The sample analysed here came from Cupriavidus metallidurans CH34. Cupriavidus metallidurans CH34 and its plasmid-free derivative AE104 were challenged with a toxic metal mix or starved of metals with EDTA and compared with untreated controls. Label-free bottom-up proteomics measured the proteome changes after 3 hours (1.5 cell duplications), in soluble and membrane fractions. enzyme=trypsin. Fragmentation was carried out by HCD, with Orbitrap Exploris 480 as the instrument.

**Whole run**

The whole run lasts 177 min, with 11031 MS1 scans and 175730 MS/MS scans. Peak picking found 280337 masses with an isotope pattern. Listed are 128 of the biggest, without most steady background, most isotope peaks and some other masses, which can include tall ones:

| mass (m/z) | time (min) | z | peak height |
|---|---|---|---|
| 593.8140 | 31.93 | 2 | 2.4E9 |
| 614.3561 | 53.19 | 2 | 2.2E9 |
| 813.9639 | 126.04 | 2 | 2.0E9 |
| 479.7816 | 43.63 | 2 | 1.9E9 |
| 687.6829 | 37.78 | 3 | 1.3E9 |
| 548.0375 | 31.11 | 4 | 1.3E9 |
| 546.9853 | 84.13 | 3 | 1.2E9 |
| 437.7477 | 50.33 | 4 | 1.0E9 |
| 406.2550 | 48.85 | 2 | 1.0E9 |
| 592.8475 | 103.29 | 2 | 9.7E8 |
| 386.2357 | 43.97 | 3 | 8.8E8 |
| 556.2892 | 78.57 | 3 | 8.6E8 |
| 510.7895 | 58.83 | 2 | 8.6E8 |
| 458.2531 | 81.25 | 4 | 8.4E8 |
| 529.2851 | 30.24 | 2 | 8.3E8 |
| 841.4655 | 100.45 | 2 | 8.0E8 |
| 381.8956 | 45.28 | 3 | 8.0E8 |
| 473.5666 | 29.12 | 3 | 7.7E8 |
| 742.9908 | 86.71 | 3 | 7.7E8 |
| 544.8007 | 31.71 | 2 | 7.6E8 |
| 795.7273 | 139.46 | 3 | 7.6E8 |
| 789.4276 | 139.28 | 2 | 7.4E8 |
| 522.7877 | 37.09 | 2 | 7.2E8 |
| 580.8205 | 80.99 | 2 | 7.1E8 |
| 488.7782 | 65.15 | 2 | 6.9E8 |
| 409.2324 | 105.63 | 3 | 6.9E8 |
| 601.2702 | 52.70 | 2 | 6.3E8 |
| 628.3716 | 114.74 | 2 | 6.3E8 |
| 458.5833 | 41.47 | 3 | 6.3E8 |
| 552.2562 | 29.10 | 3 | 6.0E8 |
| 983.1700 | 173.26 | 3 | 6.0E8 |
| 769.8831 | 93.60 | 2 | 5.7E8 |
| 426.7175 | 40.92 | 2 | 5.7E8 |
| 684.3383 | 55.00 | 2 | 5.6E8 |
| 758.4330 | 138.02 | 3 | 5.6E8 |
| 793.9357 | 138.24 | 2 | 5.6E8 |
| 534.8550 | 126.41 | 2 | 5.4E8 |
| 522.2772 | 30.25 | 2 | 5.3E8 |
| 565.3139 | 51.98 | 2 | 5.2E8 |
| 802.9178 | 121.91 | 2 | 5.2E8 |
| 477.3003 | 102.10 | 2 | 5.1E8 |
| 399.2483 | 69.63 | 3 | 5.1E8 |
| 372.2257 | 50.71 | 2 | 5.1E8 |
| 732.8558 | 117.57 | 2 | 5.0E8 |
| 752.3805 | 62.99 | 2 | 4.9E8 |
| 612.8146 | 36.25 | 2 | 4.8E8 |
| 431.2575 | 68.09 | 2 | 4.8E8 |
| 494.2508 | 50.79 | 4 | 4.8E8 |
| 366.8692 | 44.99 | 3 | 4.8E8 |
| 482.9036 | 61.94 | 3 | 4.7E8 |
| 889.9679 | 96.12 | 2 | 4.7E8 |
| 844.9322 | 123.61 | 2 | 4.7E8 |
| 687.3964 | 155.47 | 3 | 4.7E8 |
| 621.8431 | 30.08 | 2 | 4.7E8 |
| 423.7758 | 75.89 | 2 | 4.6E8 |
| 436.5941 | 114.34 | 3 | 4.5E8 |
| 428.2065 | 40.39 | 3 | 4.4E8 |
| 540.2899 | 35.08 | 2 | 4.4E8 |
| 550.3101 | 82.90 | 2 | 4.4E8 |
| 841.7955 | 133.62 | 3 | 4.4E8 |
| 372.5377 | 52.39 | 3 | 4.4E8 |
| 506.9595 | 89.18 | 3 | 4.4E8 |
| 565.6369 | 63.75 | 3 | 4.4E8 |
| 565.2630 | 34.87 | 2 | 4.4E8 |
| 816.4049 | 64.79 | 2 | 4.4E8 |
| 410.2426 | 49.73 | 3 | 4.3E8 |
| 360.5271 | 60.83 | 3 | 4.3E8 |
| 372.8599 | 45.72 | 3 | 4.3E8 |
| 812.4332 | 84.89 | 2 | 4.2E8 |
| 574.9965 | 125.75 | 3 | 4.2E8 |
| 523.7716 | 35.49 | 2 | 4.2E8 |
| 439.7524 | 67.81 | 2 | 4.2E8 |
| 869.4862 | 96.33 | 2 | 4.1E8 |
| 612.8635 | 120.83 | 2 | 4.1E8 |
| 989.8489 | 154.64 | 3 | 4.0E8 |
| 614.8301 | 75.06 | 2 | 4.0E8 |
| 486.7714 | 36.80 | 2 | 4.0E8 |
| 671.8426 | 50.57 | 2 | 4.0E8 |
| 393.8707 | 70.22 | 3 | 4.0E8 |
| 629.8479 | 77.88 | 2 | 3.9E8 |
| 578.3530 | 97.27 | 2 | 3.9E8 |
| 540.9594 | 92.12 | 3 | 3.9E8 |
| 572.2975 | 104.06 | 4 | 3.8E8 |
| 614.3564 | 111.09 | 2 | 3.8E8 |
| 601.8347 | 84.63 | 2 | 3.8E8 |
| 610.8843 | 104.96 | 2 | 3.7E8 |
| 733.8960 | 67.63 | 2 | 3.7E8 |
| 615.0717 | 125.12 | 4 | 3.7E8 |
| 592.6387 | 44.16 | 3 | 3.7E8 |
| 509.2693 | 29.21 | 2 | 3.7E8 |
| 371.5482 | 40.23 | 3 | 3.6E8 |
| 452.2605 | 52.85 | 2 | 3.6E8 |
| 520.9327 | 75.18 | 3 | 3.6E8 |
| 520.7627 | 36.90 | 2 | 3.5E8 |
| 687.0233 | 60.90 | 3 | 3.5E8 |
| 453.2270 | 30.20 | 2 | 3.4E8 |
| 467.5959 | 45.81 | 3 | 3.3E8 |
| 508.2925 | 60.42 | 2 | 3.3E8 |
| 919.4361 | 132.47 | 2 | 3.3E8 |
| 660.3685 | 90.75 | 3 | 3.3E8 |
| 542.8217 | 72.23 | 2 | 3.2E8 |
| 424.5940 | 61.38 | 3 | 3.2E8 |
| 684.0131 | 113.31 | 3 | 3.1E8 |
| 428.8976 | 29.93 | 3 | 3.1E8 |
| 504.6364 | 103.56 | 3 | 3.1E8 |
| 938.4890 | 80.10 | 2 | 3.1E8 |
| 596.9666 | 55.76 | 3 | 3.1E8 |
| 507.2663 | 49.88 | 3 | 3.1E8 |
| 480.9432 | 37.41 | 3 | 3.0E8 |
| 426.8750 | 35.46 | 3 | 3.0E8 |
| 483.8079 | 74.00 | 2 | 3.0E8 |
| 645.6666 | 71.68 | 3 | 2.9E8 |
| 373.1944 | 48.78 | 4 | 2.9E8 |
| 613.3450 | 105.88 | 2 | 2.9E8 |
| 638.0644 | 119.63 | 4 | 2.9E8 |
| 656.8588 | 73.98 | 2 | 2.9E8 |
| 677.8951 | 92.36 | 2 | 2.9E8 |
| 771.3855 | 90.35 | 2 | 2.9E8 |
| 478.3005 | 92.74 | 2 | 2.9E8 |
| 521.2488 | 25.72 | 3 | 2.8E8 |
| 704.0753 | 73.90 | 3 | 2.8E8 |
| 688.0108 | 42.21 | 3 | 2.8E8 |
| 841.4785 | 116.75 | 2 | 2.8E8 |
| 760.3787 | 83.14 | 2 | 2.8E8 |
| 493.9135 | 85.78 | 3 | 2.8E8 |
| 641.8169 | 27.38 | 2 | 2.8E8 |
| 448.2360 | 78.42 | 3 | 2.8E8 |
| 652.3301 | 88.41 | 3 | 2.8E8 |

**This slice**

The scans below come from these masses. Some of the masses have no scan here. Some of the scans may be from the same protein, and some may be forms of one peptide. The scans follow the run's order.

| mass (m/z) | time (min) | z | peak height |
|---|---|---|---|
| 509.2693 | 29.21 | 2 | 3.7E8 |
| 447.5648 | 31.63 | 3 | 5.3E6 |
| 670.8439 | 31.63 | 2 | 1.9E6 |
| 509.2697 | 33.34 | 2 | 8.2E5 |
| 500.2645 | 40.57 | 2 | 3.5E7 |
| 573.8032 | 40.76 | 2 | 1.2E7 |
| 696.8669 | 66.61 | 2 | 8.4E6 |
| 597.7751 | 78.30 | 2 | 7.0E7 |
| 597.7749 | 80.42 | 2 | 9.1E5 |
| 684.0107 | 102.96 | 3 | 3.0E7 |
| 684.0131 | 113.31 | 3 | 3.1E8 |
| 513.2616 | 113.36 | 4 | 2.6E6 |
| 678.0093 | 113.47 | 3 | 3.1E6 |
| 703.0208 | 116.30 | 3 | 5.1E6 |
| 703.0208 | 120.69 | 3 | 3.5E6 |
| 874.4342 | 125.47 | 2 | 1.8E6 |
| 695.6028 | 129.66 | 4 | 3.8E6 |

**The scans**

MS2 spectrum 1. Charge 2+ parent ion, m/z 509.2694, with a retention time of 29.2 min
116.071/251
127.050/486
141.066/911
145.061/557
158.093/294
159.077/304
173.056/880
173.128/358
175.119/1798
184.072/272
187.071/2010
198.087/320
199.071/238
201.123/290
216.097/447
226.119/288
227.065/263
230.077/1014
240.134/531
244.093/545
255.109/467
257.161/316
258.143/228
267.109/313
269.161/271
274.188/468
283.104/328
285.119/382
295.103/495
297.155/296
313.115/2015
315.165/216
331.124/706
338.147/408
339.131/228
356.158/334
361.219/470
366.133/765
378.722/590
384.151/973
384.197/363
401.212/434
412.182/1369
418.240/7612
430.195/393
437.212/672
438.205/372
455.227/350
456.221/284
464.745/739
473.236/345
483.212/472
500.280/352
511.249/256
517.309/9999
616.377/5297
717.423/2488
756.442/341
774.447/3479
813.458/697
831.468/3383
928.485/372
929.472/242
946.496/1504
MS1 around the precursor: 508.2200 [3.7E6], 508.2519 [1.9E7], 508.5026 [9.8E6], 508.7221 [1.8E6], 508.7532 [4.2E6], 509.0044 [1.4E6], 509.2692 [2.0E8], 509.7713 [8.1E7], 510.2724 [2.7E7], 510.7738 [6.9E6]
Sequence: AN(deam)GGTVVGSVR - 0.99
Matched peaks: 517.309 -> y5; 418.240 -> y4; 616.377 -> y6; 774.447 -> y8; 831.468 -> y9; 717.423 -> y7; 187.071 -> b2; 175.119 -> y1; 946.496 -> y10; 230.077 -> N(deam)GG internal; 384.151 -> b5-H2O; 173.056 -> N(deam)G internal; 464.745 -> y10-H2O^2+; 331.124 -> N(deam)GGT internal; 813.458 -> y9-H2O; 378.722 -> y8-H2O^2+; 145.061 -> GS internal; 244.093 -> b3; 240.134 -> GTV-H2O internal; 127.050 -> GS-H2O internal; 361.219 -> y3; 274.188 -> y2; 216.097 -> a3; 401.212 -> y4-NH3; 928.485 -> y10-H2O; 173.128 -> TV-CO internal; 500.280 -> y5-NH3; 756.442 -> y8-H2O; 283.104 -> b4-H2O; 257.161 -> y2-NH3; 159.077 -> a2; 158.093 -> y1-NH3; 201.123 -> TV internal; 227.065 -> b3-NH3; 929.472 -> y10-NH3; 258.143 -> GTV internal; 315.165 -> GGTV internal

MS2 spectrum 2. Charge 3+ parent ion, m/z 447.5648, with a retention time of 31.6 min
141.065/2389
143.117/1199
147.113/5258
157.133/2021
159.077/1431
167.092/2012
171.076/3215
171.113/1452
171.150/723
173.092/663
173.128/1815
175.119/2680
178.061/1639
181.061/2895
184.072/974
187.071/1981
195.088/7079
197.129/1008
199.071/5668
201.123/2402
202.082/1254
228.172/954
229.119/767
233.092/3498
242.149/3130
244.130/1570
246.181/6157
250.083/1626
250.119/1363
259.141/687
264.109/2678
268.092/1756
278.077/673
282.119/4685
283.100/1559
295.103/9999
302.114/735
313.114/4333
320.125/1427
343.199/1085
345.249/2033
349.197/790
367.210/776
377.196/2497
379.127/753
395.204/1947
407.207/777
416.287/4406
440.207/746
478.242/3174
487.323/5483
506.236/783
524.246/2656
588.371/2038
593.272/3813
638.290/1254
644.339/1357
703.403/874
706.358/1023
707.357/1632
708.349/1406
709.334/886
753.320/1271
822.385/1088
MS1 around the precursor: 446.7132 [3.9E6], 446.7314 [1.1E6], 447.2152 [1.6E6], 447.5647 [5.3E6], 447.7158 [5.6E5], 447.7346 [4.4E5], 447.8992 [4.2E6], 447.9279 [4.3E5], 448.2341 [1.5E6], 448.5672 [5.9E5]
Sequence: GHSLENDTAAVVK - 0.99
Matched peaks: 195.088 -> b2; 246.181 -> y2; 487.323 -> y5; 147.113 -> y1; 282.119 -> b3; 416.287 -> y4; 242.149 -> AAV internal; 264.109 -> b3-H2O; 524.246 -> b5; 377.196 -> b4-H2O; 588.371 -> y6; 345.249 -> y3; 167.092 -> a2; 395.204 -> b4; 173.128 -> y3^2+; 244.130 -> TAA internal; 753.320 -> b7; 638.290 -> b6; 343.199 -> y7-H2O^2+; 228.172 -> y2-H2O; 703.403 -> y7; 506.236 -> b5-H2O; 367.210 -> a4

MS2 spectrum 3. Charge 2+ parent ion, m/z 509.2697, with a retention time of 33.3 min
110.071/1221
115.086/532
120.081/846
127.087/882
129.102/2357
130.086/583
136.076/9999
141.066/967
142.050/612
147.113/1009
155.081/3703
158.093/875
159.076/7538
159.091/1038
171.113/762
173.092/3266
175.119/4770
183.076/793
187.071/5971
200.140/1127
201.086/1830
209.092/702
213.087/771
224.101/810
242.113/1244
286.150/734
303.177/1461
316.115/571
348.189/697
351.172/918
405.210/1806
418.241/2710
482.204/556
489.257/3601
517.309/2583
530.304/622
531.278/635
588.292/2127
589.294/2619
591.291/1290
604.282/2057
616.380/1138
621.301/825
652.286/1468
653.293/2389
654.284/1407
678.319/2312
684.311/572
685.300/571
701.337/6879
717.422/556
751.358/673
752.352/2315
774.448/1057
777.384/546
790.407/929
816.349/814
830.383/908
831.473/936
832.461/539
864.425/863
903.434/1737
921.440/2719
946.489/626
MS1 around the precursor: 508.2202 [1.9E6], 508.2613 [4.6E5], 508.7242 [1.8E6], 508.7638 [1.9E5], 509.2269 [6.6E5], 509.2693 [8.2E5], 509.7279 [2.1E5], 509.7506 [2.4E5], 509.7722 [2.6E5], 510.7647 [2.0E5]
The same precursor as scan 1, but 4 min later. Shared peaks include that scan's y1, y4, y5, y6, y7, y8, y9 and y10.
Sequence: AN(deam)GGTVVGSVR - 0.99
Matched peaks: 159.076 -> a2; 187.071 -> b2; 175.119 -> y1; 418.241 -> y4; 517.309 -> y5; 616.380 -> y6; 774.448 -> y8; 831.473 -> y9; 158.093 -> y1-NH3; 946.489 -> y10; 717.422 -> y7

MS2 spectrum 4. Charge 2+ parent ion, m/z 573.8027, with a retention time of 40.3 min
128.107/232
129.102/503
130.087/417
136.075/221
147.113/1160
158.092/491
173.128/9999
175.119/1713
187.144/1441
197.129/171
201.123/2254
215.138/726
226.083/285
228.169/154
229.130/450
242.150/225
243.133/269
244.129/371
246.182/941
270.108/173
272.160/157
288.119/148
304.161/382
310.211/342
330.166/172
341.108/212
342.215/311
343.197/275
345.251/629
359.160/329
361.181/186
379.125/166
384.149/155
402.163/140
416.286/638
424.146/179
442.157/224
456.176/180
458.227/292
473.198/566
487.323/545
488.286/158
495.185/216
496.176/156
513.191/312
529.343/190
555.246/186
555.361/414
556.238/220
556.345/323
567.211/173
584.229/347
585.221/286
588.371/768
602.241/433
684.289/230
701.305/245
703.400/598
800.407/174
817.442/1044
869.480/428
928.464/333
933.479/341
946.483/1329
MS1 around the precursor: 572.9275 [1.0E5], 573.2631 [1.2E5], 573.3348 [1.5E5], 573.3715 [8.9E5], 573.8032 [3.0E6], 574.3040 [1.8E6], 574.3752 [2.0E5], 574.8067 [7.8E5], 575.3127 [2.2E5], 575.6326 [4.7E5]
Relative to scan 2, this peptide measures about 194.08 Da lighter. Shared peaks include scan 2's y1, y2, y3, y4, y5, y6 and y7. Moved by the same mass: scan 2's b4 to 201.123 (b2 here), b5 to 330.166 (b3 here).
Sequence: SLENDTAAVVK - 0.99
Matched peaks: 173.128 -> a2; 201.123 -> b2; 946.483 -> y9; 147.113 -> y1; 817.442 -> y8; 246.182 -> y2; 588.371 -> y6; 215.138 -> LE-CO internal; 416.286 -> y4; 345.251 -> y3; 703.400 -> y7; 487.323 -> y5; 129.102 -> y1-H2O; 130.087 -> y1-NH3; 244.129 -> TAA internal; 928.464 -> y9-H2O; 343.197 -> y7-H2O^2+; 243.133 -> LE internal; 242.150 -> AAV internal; 800.407 -> y8-NH3; 270.108 -> DTA-H2O internal; 330.166 -> b3; 228.169 -> y2-H2O; 288.119 -> DTA internal; 402.163 -> NDTA internal

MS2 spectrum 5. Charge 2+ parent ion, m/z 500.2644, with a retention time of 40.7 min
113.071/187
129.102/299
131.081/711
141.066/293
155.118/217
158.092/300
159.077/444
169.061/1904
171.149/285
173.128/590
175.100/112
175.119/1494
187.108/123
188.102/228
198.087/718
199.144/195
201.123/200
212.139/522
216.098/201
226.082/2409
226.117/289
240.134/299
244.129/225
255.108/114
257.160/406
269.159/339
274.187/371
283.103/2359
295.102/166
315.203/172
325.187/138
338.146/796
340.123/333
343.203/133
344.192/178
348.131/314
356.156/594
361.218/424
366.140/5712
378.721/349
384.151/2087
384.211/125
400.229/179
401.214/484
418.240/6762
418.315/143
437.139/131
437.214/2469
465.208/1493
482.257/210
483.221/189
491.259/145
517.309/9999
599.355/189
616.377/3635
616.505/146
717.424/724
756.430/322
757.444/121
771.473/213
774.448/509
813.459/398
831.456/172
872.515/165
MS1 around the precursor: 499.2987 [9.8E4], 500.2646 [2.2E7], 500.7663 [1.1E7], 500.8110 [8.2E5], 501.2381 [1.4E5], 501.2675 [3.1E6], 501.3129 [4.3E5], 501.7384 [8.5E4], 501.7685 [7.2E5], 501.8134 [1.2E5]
Against scan 1, this peptide measures about 18.01 Da lighter. The peaks in common include scan 1's y1, y2, y3, y4, y5, y6, y7 and y8. Shifted by that mass: that scan's b2 to 169.061, b3 to 226.082.
Sequence: AN(-nh3)GGTVVGSVR - 0.75; else anything else - 0.25
Matched peaks: 517.309 -> y5; 418.240 -> y4; 366.140 -> b5-H2O; 616.377 -> y6; 226.082 -> b3; 283.103 -> b4; 384.151 -> b5; 169.061 -> b2; 175.119 -> y1; 465.208 -> b6-H2O; 717.424 -> y7; 198.087 -> a3; 131.081 -> GT-CO internal; 356.156 -> a5; 173.128 -> TV-CO internal; 774.448 -> y8; 401.214 -> y4-NH3; 159.077 -> GT internal; 361.218 -> y3; 257.160 -> y2-NH3; 813.459 -> y9-H2O; 274.187 -> y2; 378.721 -> y8-H2O^2+; 756.430 -> y8-H2O; 158.092 -> y1-NH3; 141.066 -> a2; 226.117 -> VGS-H2O internal; 171.149 -> VV-CO internal; 244.129 -> VGS internal; 216.098 -> GGT internal; 201.123 -> TV internal; 199.144 -> VV internal; 599.355 -> y6-NH3; 483.221 -> b6; 400.229 -> y4-H2O; 344.192 -> y3-NH3; 491.259 -> p-H2O^2+; 187.108 -> SV internal; 255.108 -> a4

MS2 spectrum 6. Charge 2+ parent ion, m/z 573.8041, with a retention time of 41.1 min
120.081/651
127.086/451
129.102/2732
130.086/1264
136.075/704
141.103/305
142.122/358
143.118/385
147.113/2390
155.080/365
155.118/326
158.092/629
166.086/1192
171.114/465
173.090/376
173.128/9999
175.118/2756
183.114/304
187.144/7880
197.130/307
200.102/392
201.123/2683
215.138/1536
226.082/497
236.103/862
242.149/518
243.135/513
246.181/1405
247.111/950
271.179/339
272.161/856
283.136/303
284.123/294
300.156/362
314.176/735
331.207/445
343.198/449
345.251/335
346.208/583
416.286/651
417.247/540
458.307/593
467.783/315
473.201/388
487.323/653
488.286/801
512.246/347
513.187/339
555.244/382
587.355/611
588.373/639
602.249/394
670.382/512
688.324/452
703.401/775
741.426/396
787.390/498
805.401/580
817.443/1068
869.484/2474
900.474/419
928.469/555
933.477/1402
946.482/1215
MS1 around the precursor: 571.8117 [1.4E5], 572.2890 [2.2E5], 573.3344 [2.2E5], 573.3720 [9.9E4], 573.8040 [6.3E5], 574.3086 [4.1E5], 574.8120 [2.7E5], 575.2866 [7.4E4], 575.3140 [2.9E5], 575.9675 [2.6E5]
Same precursor as scan 4. The peaks in common include scan 4's y2, y3, y4, y5, y6, y7, y8 and y9.
Sequence: SLENDTAAVVK - 0.99
Matched peaks: 173.128 -> a2; 129.102 -> y1-H2O; 201.123 -> b2; 147.113 -> y1; 246.181 -> y2; 130.086 -> y1-NH3; 946.482 -> y9; 817.443 -> y8; 703.401 -> y7; 487.323 -> y5; 416.286 -> y4; 588.373 -> y6; 928.469 -> y9-H2O; 242.149 -> AAV internal; 343.198 -> y7-H2O^2+; 345.251 -> y3; 183.114 -> b2-H2O

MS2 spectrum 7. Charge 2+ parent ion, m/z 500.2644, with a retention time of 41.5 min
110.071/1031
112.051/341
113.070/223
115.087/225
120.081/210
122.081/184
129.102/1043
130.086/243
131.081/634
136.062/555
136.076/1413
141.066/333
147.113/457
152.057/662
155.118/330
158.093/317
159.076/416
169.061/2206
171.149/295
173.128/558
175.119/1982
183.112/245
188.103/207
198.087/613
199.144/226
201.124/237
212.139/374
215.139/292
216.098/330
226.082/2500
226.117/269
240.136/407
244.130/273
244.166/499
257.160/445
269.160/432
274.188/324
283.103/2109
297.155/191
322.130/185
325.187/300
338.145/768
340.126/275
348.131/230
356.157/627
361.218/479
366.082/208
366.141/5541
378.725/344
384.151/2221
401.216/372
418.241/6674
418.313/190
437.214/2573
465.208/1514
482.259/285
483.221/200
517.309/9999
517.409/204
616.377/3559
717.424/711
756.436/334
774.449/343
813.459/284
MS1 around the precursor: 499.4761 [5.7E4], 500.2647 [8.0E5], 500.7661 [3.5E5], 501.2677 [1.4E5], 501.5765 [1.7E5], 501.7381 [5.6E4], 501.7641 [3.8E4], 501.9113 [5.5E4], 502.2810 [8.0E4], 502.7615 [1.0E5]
Relative to scan 1, the neutral mass is about 18.01 Da lighter. The peaks in common include scan 1's y1, y2, y3, y4, y5, y6, y7 and y8. Shifted by that mass: that scan's b2 to 169.061, b3 to 226.082.
Sequence: AN(-nh3)GGTVVGSVR - 0.75; else anything else - 0.25
Matched peaks: 517.309 -> y5; 418.241 -> y4; 366.141 -> b5-H2O; 616.377 -> y6; 226.082 -> b3; 384.151 -> b5; 169.061 -> b2; 283.103 -> b4; 175.119 -> y1; 465.208 -> b6-H2O; 717.424 -> y7; 131.081 -> GT-CO internal; 356.157 -> a5; 198.087 -> a3; 173.128 -> TV-CO internal; 361.218 -> y3; 257.160 -> y2-NH3; 159.076 -> GT internal; 401.216 -> y4-NH3; 378.725 -> y8-H2O^2+; 774.449 -> y8; 756.436 -> y8-H2O; 141.066 -> a2; 216.098 -> GGT internal; 274.188 -> y2; 158.093 -> y1-NH3; 171.149 -> VV-CO internal; 813.459 -> y9-H2O; 244.130 -> VGS internal; 226.117 -> VGS-H2O internal; 183.112 -> TV-H2O internal; 201.124 -> TV internal; 199.144 -> VV internal; 483.221 -> b6

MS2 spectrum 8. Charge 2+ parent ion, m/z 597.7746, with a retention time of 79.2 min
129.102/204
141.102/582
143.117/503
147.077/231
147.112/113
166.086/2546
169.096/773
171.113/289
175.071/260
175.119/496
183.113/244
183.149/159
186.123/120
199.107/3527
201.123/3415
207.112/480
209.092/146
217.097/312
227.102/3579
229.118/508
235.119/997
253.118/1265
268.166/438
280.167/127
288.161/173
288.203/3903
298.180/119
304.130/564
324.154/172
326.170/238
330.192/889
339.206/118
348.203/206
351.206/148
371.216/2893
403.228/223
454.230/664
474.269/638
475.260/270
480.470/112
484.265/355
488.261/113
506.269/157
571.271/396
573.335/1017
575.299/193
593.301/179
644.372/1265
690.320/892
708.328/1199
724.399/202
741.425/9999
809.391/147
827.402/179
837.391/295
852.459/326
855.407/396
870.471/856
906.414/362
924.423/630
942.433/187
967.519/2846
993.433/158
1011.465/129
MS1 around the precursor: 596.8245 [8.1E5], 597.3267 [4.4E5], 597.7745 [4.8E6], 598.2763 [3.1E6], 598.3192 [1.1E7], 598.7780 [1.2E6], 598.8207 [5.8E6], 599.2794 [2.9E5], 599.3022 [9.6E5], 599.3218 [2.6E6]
Sequence: HPLSASDFSSF - 0.99
Matched peaks: 166.086 -> y1; 253.118 -> y2; 708.328 -> b7; 235.119 -> b2; 690.320 -> b7-H2O; 330.192 -> b3-H2O; 924.423 -> b9-H2O; 855.407 -> b8; 837.391 -> b8-H2O; 348.203 -> b3; 575.299 -> b6-H2O; 942.433 -> b9; 593.301 -> b6; 827.402 -> a8; 506.269 -> b5; 1011.465 -> b10-H2O; 488.261 -> b5-H2O

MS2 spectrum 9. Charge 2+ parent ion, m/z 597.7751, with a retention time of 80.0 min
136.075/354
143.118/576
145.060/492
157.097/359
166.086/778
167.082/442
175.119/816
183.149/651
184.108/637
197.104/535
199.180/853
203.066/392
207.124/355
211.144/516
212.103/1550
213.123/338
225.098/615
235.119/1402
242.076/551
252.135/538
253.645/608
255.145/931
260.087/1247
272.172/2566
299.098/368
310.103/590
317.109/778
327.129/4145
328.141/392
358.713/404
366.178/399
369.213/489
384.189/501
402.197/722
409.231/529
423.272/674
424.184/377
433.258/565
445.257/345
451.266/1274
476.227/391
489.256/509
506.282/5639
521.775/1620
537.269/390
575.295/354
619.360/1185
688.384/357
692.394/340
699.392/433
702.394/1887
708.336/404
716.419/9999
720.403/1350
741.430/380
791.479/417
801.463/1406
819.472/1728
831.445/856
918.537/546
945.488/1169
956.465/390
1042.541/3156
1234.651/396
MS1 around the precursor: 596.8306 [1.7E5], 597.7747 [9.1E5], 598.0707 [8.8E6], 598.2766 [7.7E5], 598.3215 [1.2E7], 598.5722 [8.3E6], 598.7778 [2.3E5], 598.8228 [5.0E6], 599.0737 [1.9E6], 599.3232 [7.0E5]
Sequence: HPLSASDFSSF - 0.40; else anything else - 0.60
Matched peaks: 506.282 -> b5; 235.119 -> b2; 166.086 -> y1; 708.336 -> b7; 207.124 -> a2; 575.295 -> b6-H2O

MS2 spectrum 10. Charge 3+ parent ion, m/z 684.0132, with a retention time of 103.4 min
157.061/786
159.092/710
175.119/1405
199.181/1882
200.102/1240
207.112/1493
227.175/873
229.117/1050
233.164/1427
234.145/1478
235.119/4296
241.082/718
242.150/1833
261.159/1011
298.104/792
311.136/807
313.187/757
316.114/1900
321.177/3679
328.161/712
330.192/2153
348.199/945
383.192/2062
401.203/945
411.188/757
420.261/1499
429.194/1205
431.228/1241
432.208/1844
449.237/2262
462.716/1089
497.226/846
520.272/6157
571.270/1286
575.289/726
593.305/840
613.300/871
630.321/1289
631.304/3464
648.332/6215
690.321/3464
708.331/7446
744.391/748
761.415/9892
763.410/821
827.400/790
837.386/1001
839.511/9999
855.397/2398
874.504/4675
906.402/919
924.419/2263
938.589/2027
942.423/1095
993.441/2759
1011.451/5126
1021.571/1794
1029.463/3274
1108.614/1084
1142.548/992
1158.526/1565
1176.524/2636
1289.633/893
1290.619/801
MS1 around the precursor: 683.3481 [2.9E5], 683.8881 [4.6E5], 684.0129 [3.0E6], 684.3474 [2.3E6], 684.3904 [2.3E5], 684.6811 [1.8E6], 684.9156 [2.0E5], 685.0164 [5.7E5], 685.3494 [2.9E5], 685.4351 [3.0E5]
Relative to scan 8, the neutral mass is about 855.48 Da heavier. Shared peaks include that scan's b2, b3, b6, b7, b8 and b9. Shifted by that mass: that scan's y1 to 1021.571 (y9 here), y2 to 1108.614 (y10 here).
Sequence: HPLSASDFSSFLLQAQSSK - 0.99
Matched peaks: 761.415 -> y7; 708.331 -> b7; 648.332 -> y6; 520.272 -> y5; 1011.451 -> b10-H2O; 874.504 -> y8; 235.119 -> b2; 321.177 -> y3; 631.304 -> y6-NH3; 690.321 -> b7-H2O; 1029.463 -> b10; 1176.524 -> b11; 855.397 -> b8; 924.419 -> b9-H2O; 449.237 -> y4; 330.192 -> b3-H2O; 199.181 -> LL-CO internal; 432.208 -> y4-NH3; 242.150 -> LQ internal; 1021.571 -> y9; 1158.526 -> b11-H2O; 234.145 -> y2; 233.164 -> FL-CO internal; 630.321 -> y6-H2O; 571.270 -> PLSASD internal; 431.228 -> y4-H2O; 200.102 -> QA internal; 942.423 -> b9; 462.716 -> b9-H2O^2+; 1108.614 -> y10; 261.159 -> FL internal; 837.386 -> b8-H2O; 348.199 -> b3; 1289.633 -> b12; 227.175 -> LL internal; 593.305 -> b6; 827.400 -> a8; 313.187 -> LQA internal; 744.391 -> y7-NH3; 575.289 -> b6-H2O; 328.161 -> QAQ internal

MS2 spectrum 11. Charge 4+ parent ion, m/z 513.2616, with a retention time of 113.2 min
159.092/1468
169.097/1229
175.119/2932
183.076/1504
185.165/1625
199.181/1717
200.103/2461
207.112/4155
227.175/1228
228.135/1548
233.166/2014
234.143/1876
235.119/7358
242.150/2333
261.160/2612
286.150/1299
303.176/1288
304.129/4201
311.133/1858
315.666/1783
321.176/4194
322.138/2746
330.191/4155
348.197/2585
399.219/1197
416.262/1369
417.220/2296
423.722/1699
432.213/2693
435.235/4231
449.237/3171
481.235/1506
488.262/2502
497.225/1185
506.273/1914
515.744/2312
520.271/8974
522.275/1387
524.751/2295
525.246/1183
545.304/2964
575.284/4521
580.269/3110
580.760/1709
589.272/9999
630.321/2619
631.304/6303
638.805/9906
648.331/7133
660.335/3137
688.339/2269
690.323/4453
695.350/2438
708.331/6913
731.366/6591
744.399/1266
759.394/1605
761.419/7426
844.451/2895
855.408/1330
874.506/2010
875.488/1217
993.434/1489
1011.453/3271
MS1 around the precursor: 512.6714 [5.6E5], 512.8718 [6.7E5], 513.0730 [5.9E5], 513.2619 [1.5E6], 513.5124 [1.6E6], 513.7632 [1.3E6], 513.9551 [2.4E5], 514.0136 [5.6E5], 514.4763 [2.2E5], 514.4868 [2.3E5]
Same neutral mass as scan 10, in a different charge state, but 10 min later. Shared peaks include that scan's b8, y2, y3, y4, y5, y6, y7 and y8.
Sequence: HPLSASDFSSFLLQAQSSK - 0.99
Matched peaks: 520.271 -> y5; 761.419 -> y7; 235.119 -> b2; 648.331 -> y6; 708.331 -> b7; 631.304 -> y6-NH3; 575.284 -> b6-H2O; 690.323 -> b7-H2O; 435.235 -> b4; 304.129 -> FSS-H2O internal; 321.176 -> y3; 330.191 -> b3-H2O; 1011.453 -> b10-H2O; 449.237 -> y4; 322.138 -> FSS internal; 432.213 -> y4-NH3; 630.321 -> y6-H2O; 261.160 -> FL internal; 348.197 -> b3; 488.262 -> b5-H2O; 200.103 -> QA internal; 242.150 -> LQ internal; 417.220 -> b4-H2O; 233.166 -> FL-CO internal; 874.506 -> y8; 506.273 -> b5; 234.143 -> y2; 315.666 -> y6-H2O^2+; 199.181 -> LL-CO internal; 855.408 -> b8; 744.399 -> y7-NH3; 227.175 -> LL internal
Another precursor seems to contribute: RHINTHSDSEVLLNVLADELQR (5+), giving 175.119 -> y1; 303.176 -> y2; 416.262 -> y3; 545.304 -> y4; 660.335 -> y5; 731.366 -> y6; 844.451 -> y7

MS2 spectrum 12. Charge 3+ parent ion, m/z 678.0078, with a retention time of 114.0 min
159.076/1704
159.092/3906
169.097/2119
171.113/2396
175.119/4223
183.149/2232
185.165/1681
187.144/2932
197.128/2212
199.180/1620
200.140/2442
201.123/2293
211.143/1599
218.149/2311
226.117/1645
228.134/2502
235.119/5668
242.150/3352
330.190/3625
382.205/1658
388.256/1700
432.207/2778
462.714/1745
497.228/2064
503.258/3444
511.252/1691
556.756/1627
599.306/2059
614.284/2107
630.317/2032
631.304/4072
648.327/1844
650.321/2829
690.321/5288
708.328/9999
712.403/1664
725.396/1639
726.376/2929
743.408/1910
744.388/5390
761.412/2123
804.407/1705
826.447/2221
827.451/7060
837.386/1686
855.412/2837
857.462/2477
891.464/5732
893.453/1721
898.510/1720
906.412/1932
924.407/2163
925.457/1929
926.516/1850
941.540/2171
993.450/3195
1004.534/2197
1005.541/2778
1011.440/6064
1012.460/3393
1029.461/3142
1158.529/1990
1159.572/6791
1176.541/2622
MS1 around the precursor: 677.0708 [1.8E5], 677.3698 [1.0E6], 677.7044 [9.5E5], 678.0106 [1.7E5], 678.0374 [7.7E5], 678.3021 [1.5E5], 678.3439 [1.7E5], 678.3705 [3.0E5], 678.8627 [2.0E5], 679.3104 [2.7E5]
Sequence: unknown

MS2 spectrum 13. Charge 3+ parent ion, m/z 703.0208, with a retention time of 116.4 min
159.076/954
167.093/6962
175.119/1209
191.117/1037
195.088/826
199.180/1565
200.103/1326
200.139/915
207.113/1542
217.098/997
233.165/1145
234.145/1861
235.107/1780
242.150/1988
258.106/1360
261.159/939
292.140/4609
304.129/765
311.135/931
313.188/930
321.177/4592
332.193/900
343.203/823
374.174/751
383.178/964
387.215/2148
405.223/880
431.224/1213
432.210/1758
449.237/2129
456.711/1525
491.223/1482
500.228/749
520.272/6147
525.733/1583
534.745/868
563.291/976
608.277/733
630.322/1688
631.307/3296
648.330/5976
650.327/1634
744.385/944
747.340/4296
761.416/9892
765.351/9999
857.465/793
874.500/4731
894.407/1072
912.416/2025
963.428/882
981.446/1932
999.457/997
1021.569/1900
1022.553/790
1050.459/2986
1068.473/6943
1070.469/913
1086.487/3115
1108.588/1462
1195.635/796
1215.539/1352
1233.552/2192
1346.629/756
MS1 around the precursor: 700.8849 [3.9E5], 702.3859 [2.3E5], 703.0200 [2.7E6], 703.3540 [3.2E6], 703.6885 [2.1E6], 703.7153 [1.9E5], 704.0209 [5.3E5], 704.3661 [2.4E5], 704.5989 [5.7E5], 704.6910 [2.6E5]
Relative to scan 10, the neutral mass is about 57.02 Da heavier. Recurring here: that scan's y2, y3, y4, y5, y6, y7, y8 and y9. Moved by the same mass: that scan's b2 to 292.140, b3 to 405.223, b6 to 650.327, b7 to 765.351, b8 to 912.416.
Sequence: H(cam)PLSASDFSSFLLQAQSSK - 0.90
Matched peaks: 765.351 -> b7; 761.416 -> y7; 167.093 -> a1; 1068.473 -> b10-H2O; 520.272 -> y5; 648.330 -> y6; 874.500 -> y8; 292.140 -> b2; 321.177 -> y3; 747.340 -> b7-H2O; 631.307 -> y6-NH3; 1086.487 -> b10; 1233.552 -> b11; 387.215 -> b3-H2O; 449.237 -> y4; 912.416 -> b8; 242.150 -> LQ internal; 981.446 -> b9-H2O; 1021.569 -> y9; 234.145 -> y2; 235.107 -> FS internal; 432.210 -> y4-NH3; 630.322 -> y6-H2O; 650.327 -> b6; 207.113 -> FS-CO internal; 456.711 -> b8^2+; 491.223 -> b9-H2O^2+; 1108.588 -> y10; 1215.539 -> b11-H2O; 200.103 -> QA internal; 431.224 -> y4-H2O; 233.165 -> FL-CO internal; 894.407 -> b8-H2O; 217.098 -> FS-H2O internal; 999.457 -> b9; 563.291 -> b5; 383.178 -> b7^2+; 159.076 -> SA internal; 744.385 -> y7-NH3; 261.159 -> FL internal; 313.188 -> LQA internal; 405.223 -> b3; 534.745 -> b10-H2O^2+; 1195.635 -> y11; 857.465 -> y8-NH3; 1346.629 -> b12; 374.174 -> b7-H2O^2+; 500.228 -> b9^2+; 608.277 -> b11-H2O^2+

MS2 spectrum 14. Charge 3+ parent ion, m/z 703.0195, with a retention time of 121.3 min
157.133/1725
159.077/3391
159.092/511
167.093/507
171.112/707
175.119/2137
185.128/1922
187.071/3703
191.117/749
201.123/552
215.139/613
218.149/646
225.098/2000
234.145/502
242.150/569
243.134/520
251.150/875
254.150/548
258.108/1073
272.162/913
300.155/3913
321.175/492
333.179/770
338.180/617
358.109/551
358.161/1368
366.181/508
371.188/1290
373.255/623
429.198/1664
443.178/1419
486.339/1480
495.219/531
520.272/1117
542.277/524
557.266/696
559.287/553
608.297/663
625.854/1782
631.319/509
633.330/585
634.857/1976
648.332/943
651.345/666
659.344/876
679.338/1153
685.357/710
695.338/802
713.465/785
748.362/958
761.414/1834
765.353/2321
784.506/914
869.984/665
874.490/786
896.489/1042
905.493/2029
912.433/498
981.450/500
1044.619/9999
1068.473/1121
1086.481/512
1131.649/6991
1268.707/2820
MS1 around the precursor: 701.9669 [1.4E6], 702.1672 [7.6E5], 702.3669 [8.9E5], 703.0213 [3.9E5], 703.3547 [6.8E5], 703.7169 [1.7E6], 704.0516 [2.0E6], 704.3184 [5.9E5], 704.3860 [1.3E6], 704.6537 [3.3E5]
Sequence: (cam)-HPLSASDFSSFLLQAQSSK - 0.20; else H(cam)PLSASDFSSFLLQAQSSK - 0.15; else anything else - 0.65
The site of the modification is ambiguous.
Matched peaks (best match): 765.353 -> b7; 761.414 -> y7; 1068.473 -> b10-H2O; 520.272 -> y5; 648.332 -> y6; 874.490 -> y8; 1086.481 -> b10; 167.093 -> a1; 234.145 -> y2; 981.450 -> b9-H2O; 321.175 -> y3

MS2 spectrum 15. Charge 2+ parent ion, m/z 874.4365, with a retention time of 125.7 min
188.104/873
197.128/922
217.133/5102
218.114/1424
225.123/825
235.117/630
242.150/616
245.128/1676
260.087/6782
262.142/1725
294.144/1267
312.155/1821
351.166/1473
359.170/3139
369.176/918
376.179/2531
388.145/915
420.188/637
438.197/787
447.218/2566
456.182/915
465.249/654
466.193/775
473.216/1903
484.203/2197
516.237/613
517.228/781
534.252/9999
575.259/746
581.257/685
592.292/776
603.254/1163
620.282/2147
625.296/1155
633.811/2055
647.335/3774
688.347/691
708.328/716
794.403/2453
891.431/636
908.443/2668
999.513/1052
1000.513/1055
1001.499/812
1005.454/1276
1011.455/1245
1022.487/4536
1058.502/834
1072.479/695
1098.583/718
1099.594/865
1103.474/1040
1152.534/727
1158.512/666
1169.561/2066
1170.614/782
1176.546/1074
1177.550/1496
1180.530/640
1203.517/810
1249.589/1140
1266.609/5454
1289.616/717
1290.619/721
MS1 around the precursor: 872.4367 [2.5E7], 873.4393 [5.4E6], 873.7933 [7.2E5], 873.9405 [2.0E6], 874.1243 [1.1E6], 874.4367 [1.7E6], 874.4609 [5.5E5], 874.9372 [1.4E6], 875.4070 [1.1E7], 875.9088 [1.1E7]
Compared with scan 11, the neutral mass is about 302.16 Da lighter. Recurring here: scan 11's b2 and b7. Moved by the same mass: that scan's y5 to 218.114 (y2 here).
Sequence: HPLSASDFSSFLLQAQ - 0.65; else anything else - 0.35
Matched peaks: 1177.550 -> b11 isotope; 218.114 -> y2; 1011.455 -> b10-H2O; 1176.546 -> b11; 1290.619 -> b12 isotope; 1289.616 -> b12; 708.328 -> b7; 1158.512 -> b11-H2O; 235.117 -> b2

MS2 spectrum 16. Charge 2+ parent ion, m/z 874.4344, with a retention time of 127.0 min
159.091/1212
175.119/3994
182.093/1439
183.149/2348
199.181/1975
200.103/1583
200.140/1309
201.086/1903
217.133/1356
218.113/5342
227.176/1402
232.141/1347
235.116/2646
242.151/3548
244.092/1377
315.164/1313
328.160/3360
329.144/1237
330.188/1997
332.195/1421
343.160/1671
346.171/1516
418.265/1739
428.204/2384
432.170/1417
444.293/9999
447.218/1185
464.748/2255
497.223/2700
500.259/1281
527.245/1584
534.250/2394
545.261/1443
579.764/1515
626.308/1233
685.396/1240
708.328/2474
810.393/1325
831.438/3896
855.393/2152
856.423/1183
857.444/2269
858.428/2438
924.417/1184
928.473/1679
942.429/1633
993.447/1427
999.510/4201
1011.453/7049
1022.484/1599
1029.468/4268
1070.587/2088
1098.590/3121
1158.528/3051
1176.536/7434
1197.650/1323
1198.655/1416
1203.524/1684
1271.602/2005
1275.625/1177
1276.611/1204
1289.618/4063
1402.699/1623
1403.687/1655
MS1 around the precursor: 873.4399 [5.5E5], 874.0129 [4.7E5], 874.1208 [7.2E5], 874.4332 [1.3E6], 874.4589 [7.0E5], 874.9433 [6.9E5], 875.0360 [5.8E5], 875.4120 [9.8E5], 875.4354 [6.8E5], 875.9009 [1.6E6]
Compared with scan 11, this peptide measures about 302.16 Da lighter. Recurring here: scan 11's b2, b7 and b8. Shifted by that mass: scan 11's y5 to 218.113 (y2 here), y6 to 346.171 (y3 here).
Sequence: HPLSASDFSSFLLQAQ - 0.99
Matched peaks: 1176.536 -> b11; 1011.453 -> b10-H2O; 218.113 -> y2; 1029.468 -> b10; 1289.618 -> b12; 328.160 -> y3-H2O; 1158.528 -> b11-H2O; 235.116 -> b2; 708.328 -> b7; 428.204 -> b8^2+; 855.393 -> b8; 1271.602 -> b12-H2O; 330.188 -> b3-H2O; 201.086 -> y2-NH3; 942.429 -> b9; 1402.699 -> b13; 200.103 -> y2-H2O; 346.171 -> y3; 579.764 -> b11-H2O^2+; 329.144 -> y3-NH3; 924.417 -> b9-H2O

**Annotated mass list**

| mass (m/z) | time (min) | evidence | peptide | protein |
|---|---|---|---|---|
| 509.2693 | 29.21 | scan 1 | AN(deam)GGTVVGSVR | ABC-type transporter, periplasmic component (Q1LHI6) |
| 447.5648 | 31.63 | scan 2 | GHSLENDTAAVVK | ABC-type transporter, periplasmic component (Q1LHI6) |
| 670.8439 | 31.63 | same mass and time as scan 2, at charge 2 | GHSLENDTAAVVK | ABC-type transporter, periplasmic component (Q1LHI6) |
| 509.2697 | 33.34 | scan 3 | AN(deam)GGTVVGSVR | ABC-type transporter, periplasmic component (Q1LHI6) |
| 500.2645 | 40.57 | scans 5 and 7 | AN(-nh3)GGTVVGSVR (uncertain) | ABC-type transporter, periplasmic component (Q1LHI6), if the peptide is right |
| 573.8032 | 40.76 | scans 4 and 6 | SLENDTAAVVK | ABC-type transporter, periplasmic component (Q1LHI6) |
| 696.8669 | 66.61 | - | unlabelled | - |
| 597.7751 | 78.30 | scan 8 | HPLSASDFSSF | ABC-type transporter, periplasmic component (Q1LHI6) |
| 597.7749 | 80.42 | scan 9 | HPLSASDFSSF (only a guess) | ABC-type transporter, periplasmic component (Q1LHI6), if the peptide is right |
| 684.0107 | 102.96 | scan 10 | HPLSASDFSSFLLQAQSSK | ABC-type transporter, periplasmic component (Q1LHI6) |
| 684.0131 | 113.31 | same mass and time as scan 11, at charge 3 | HPLSASDFSSFLLQAQSSK | ABC-type transporter, periplasmic component (Q1LHI6) |
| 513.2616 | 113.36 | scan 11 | HPLSASDFSSFLLQAQSSK | ABC-type transporter, periplasmic component (Q1LHI6) |
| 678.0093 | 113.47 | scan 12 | unlabelled | - |
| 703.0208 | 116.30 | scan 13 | H(cam)PLSASDFSSFLLQAQSSK | ABC-type transporter, periplasmic component (Q1LHI6) |
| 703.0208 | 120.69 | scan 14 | (cam)-HPLSASDFSSFLLQAQSSK (only a guess) | ABC-type transporter, periplasmic component (Q1LHI6), if the peptide is right |
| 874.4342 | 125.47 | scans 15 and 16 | HPLSASDFSSFLLQAQ | ABC-type transporter, periplasmic component (Q1LHI6) |
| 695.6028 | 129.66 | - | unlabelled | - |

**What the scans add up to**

- Scans 1, 2, 3, 4, 6, 8, 10, 11, 13 and 16: 6 peptides of ABC-type transporter, periplasmic component (Rmet_3518, Q1LHI6). These scans cover residues 179-221 of its 402 residues. Scans 5, 7, 9, 14 and 15 may belong here too.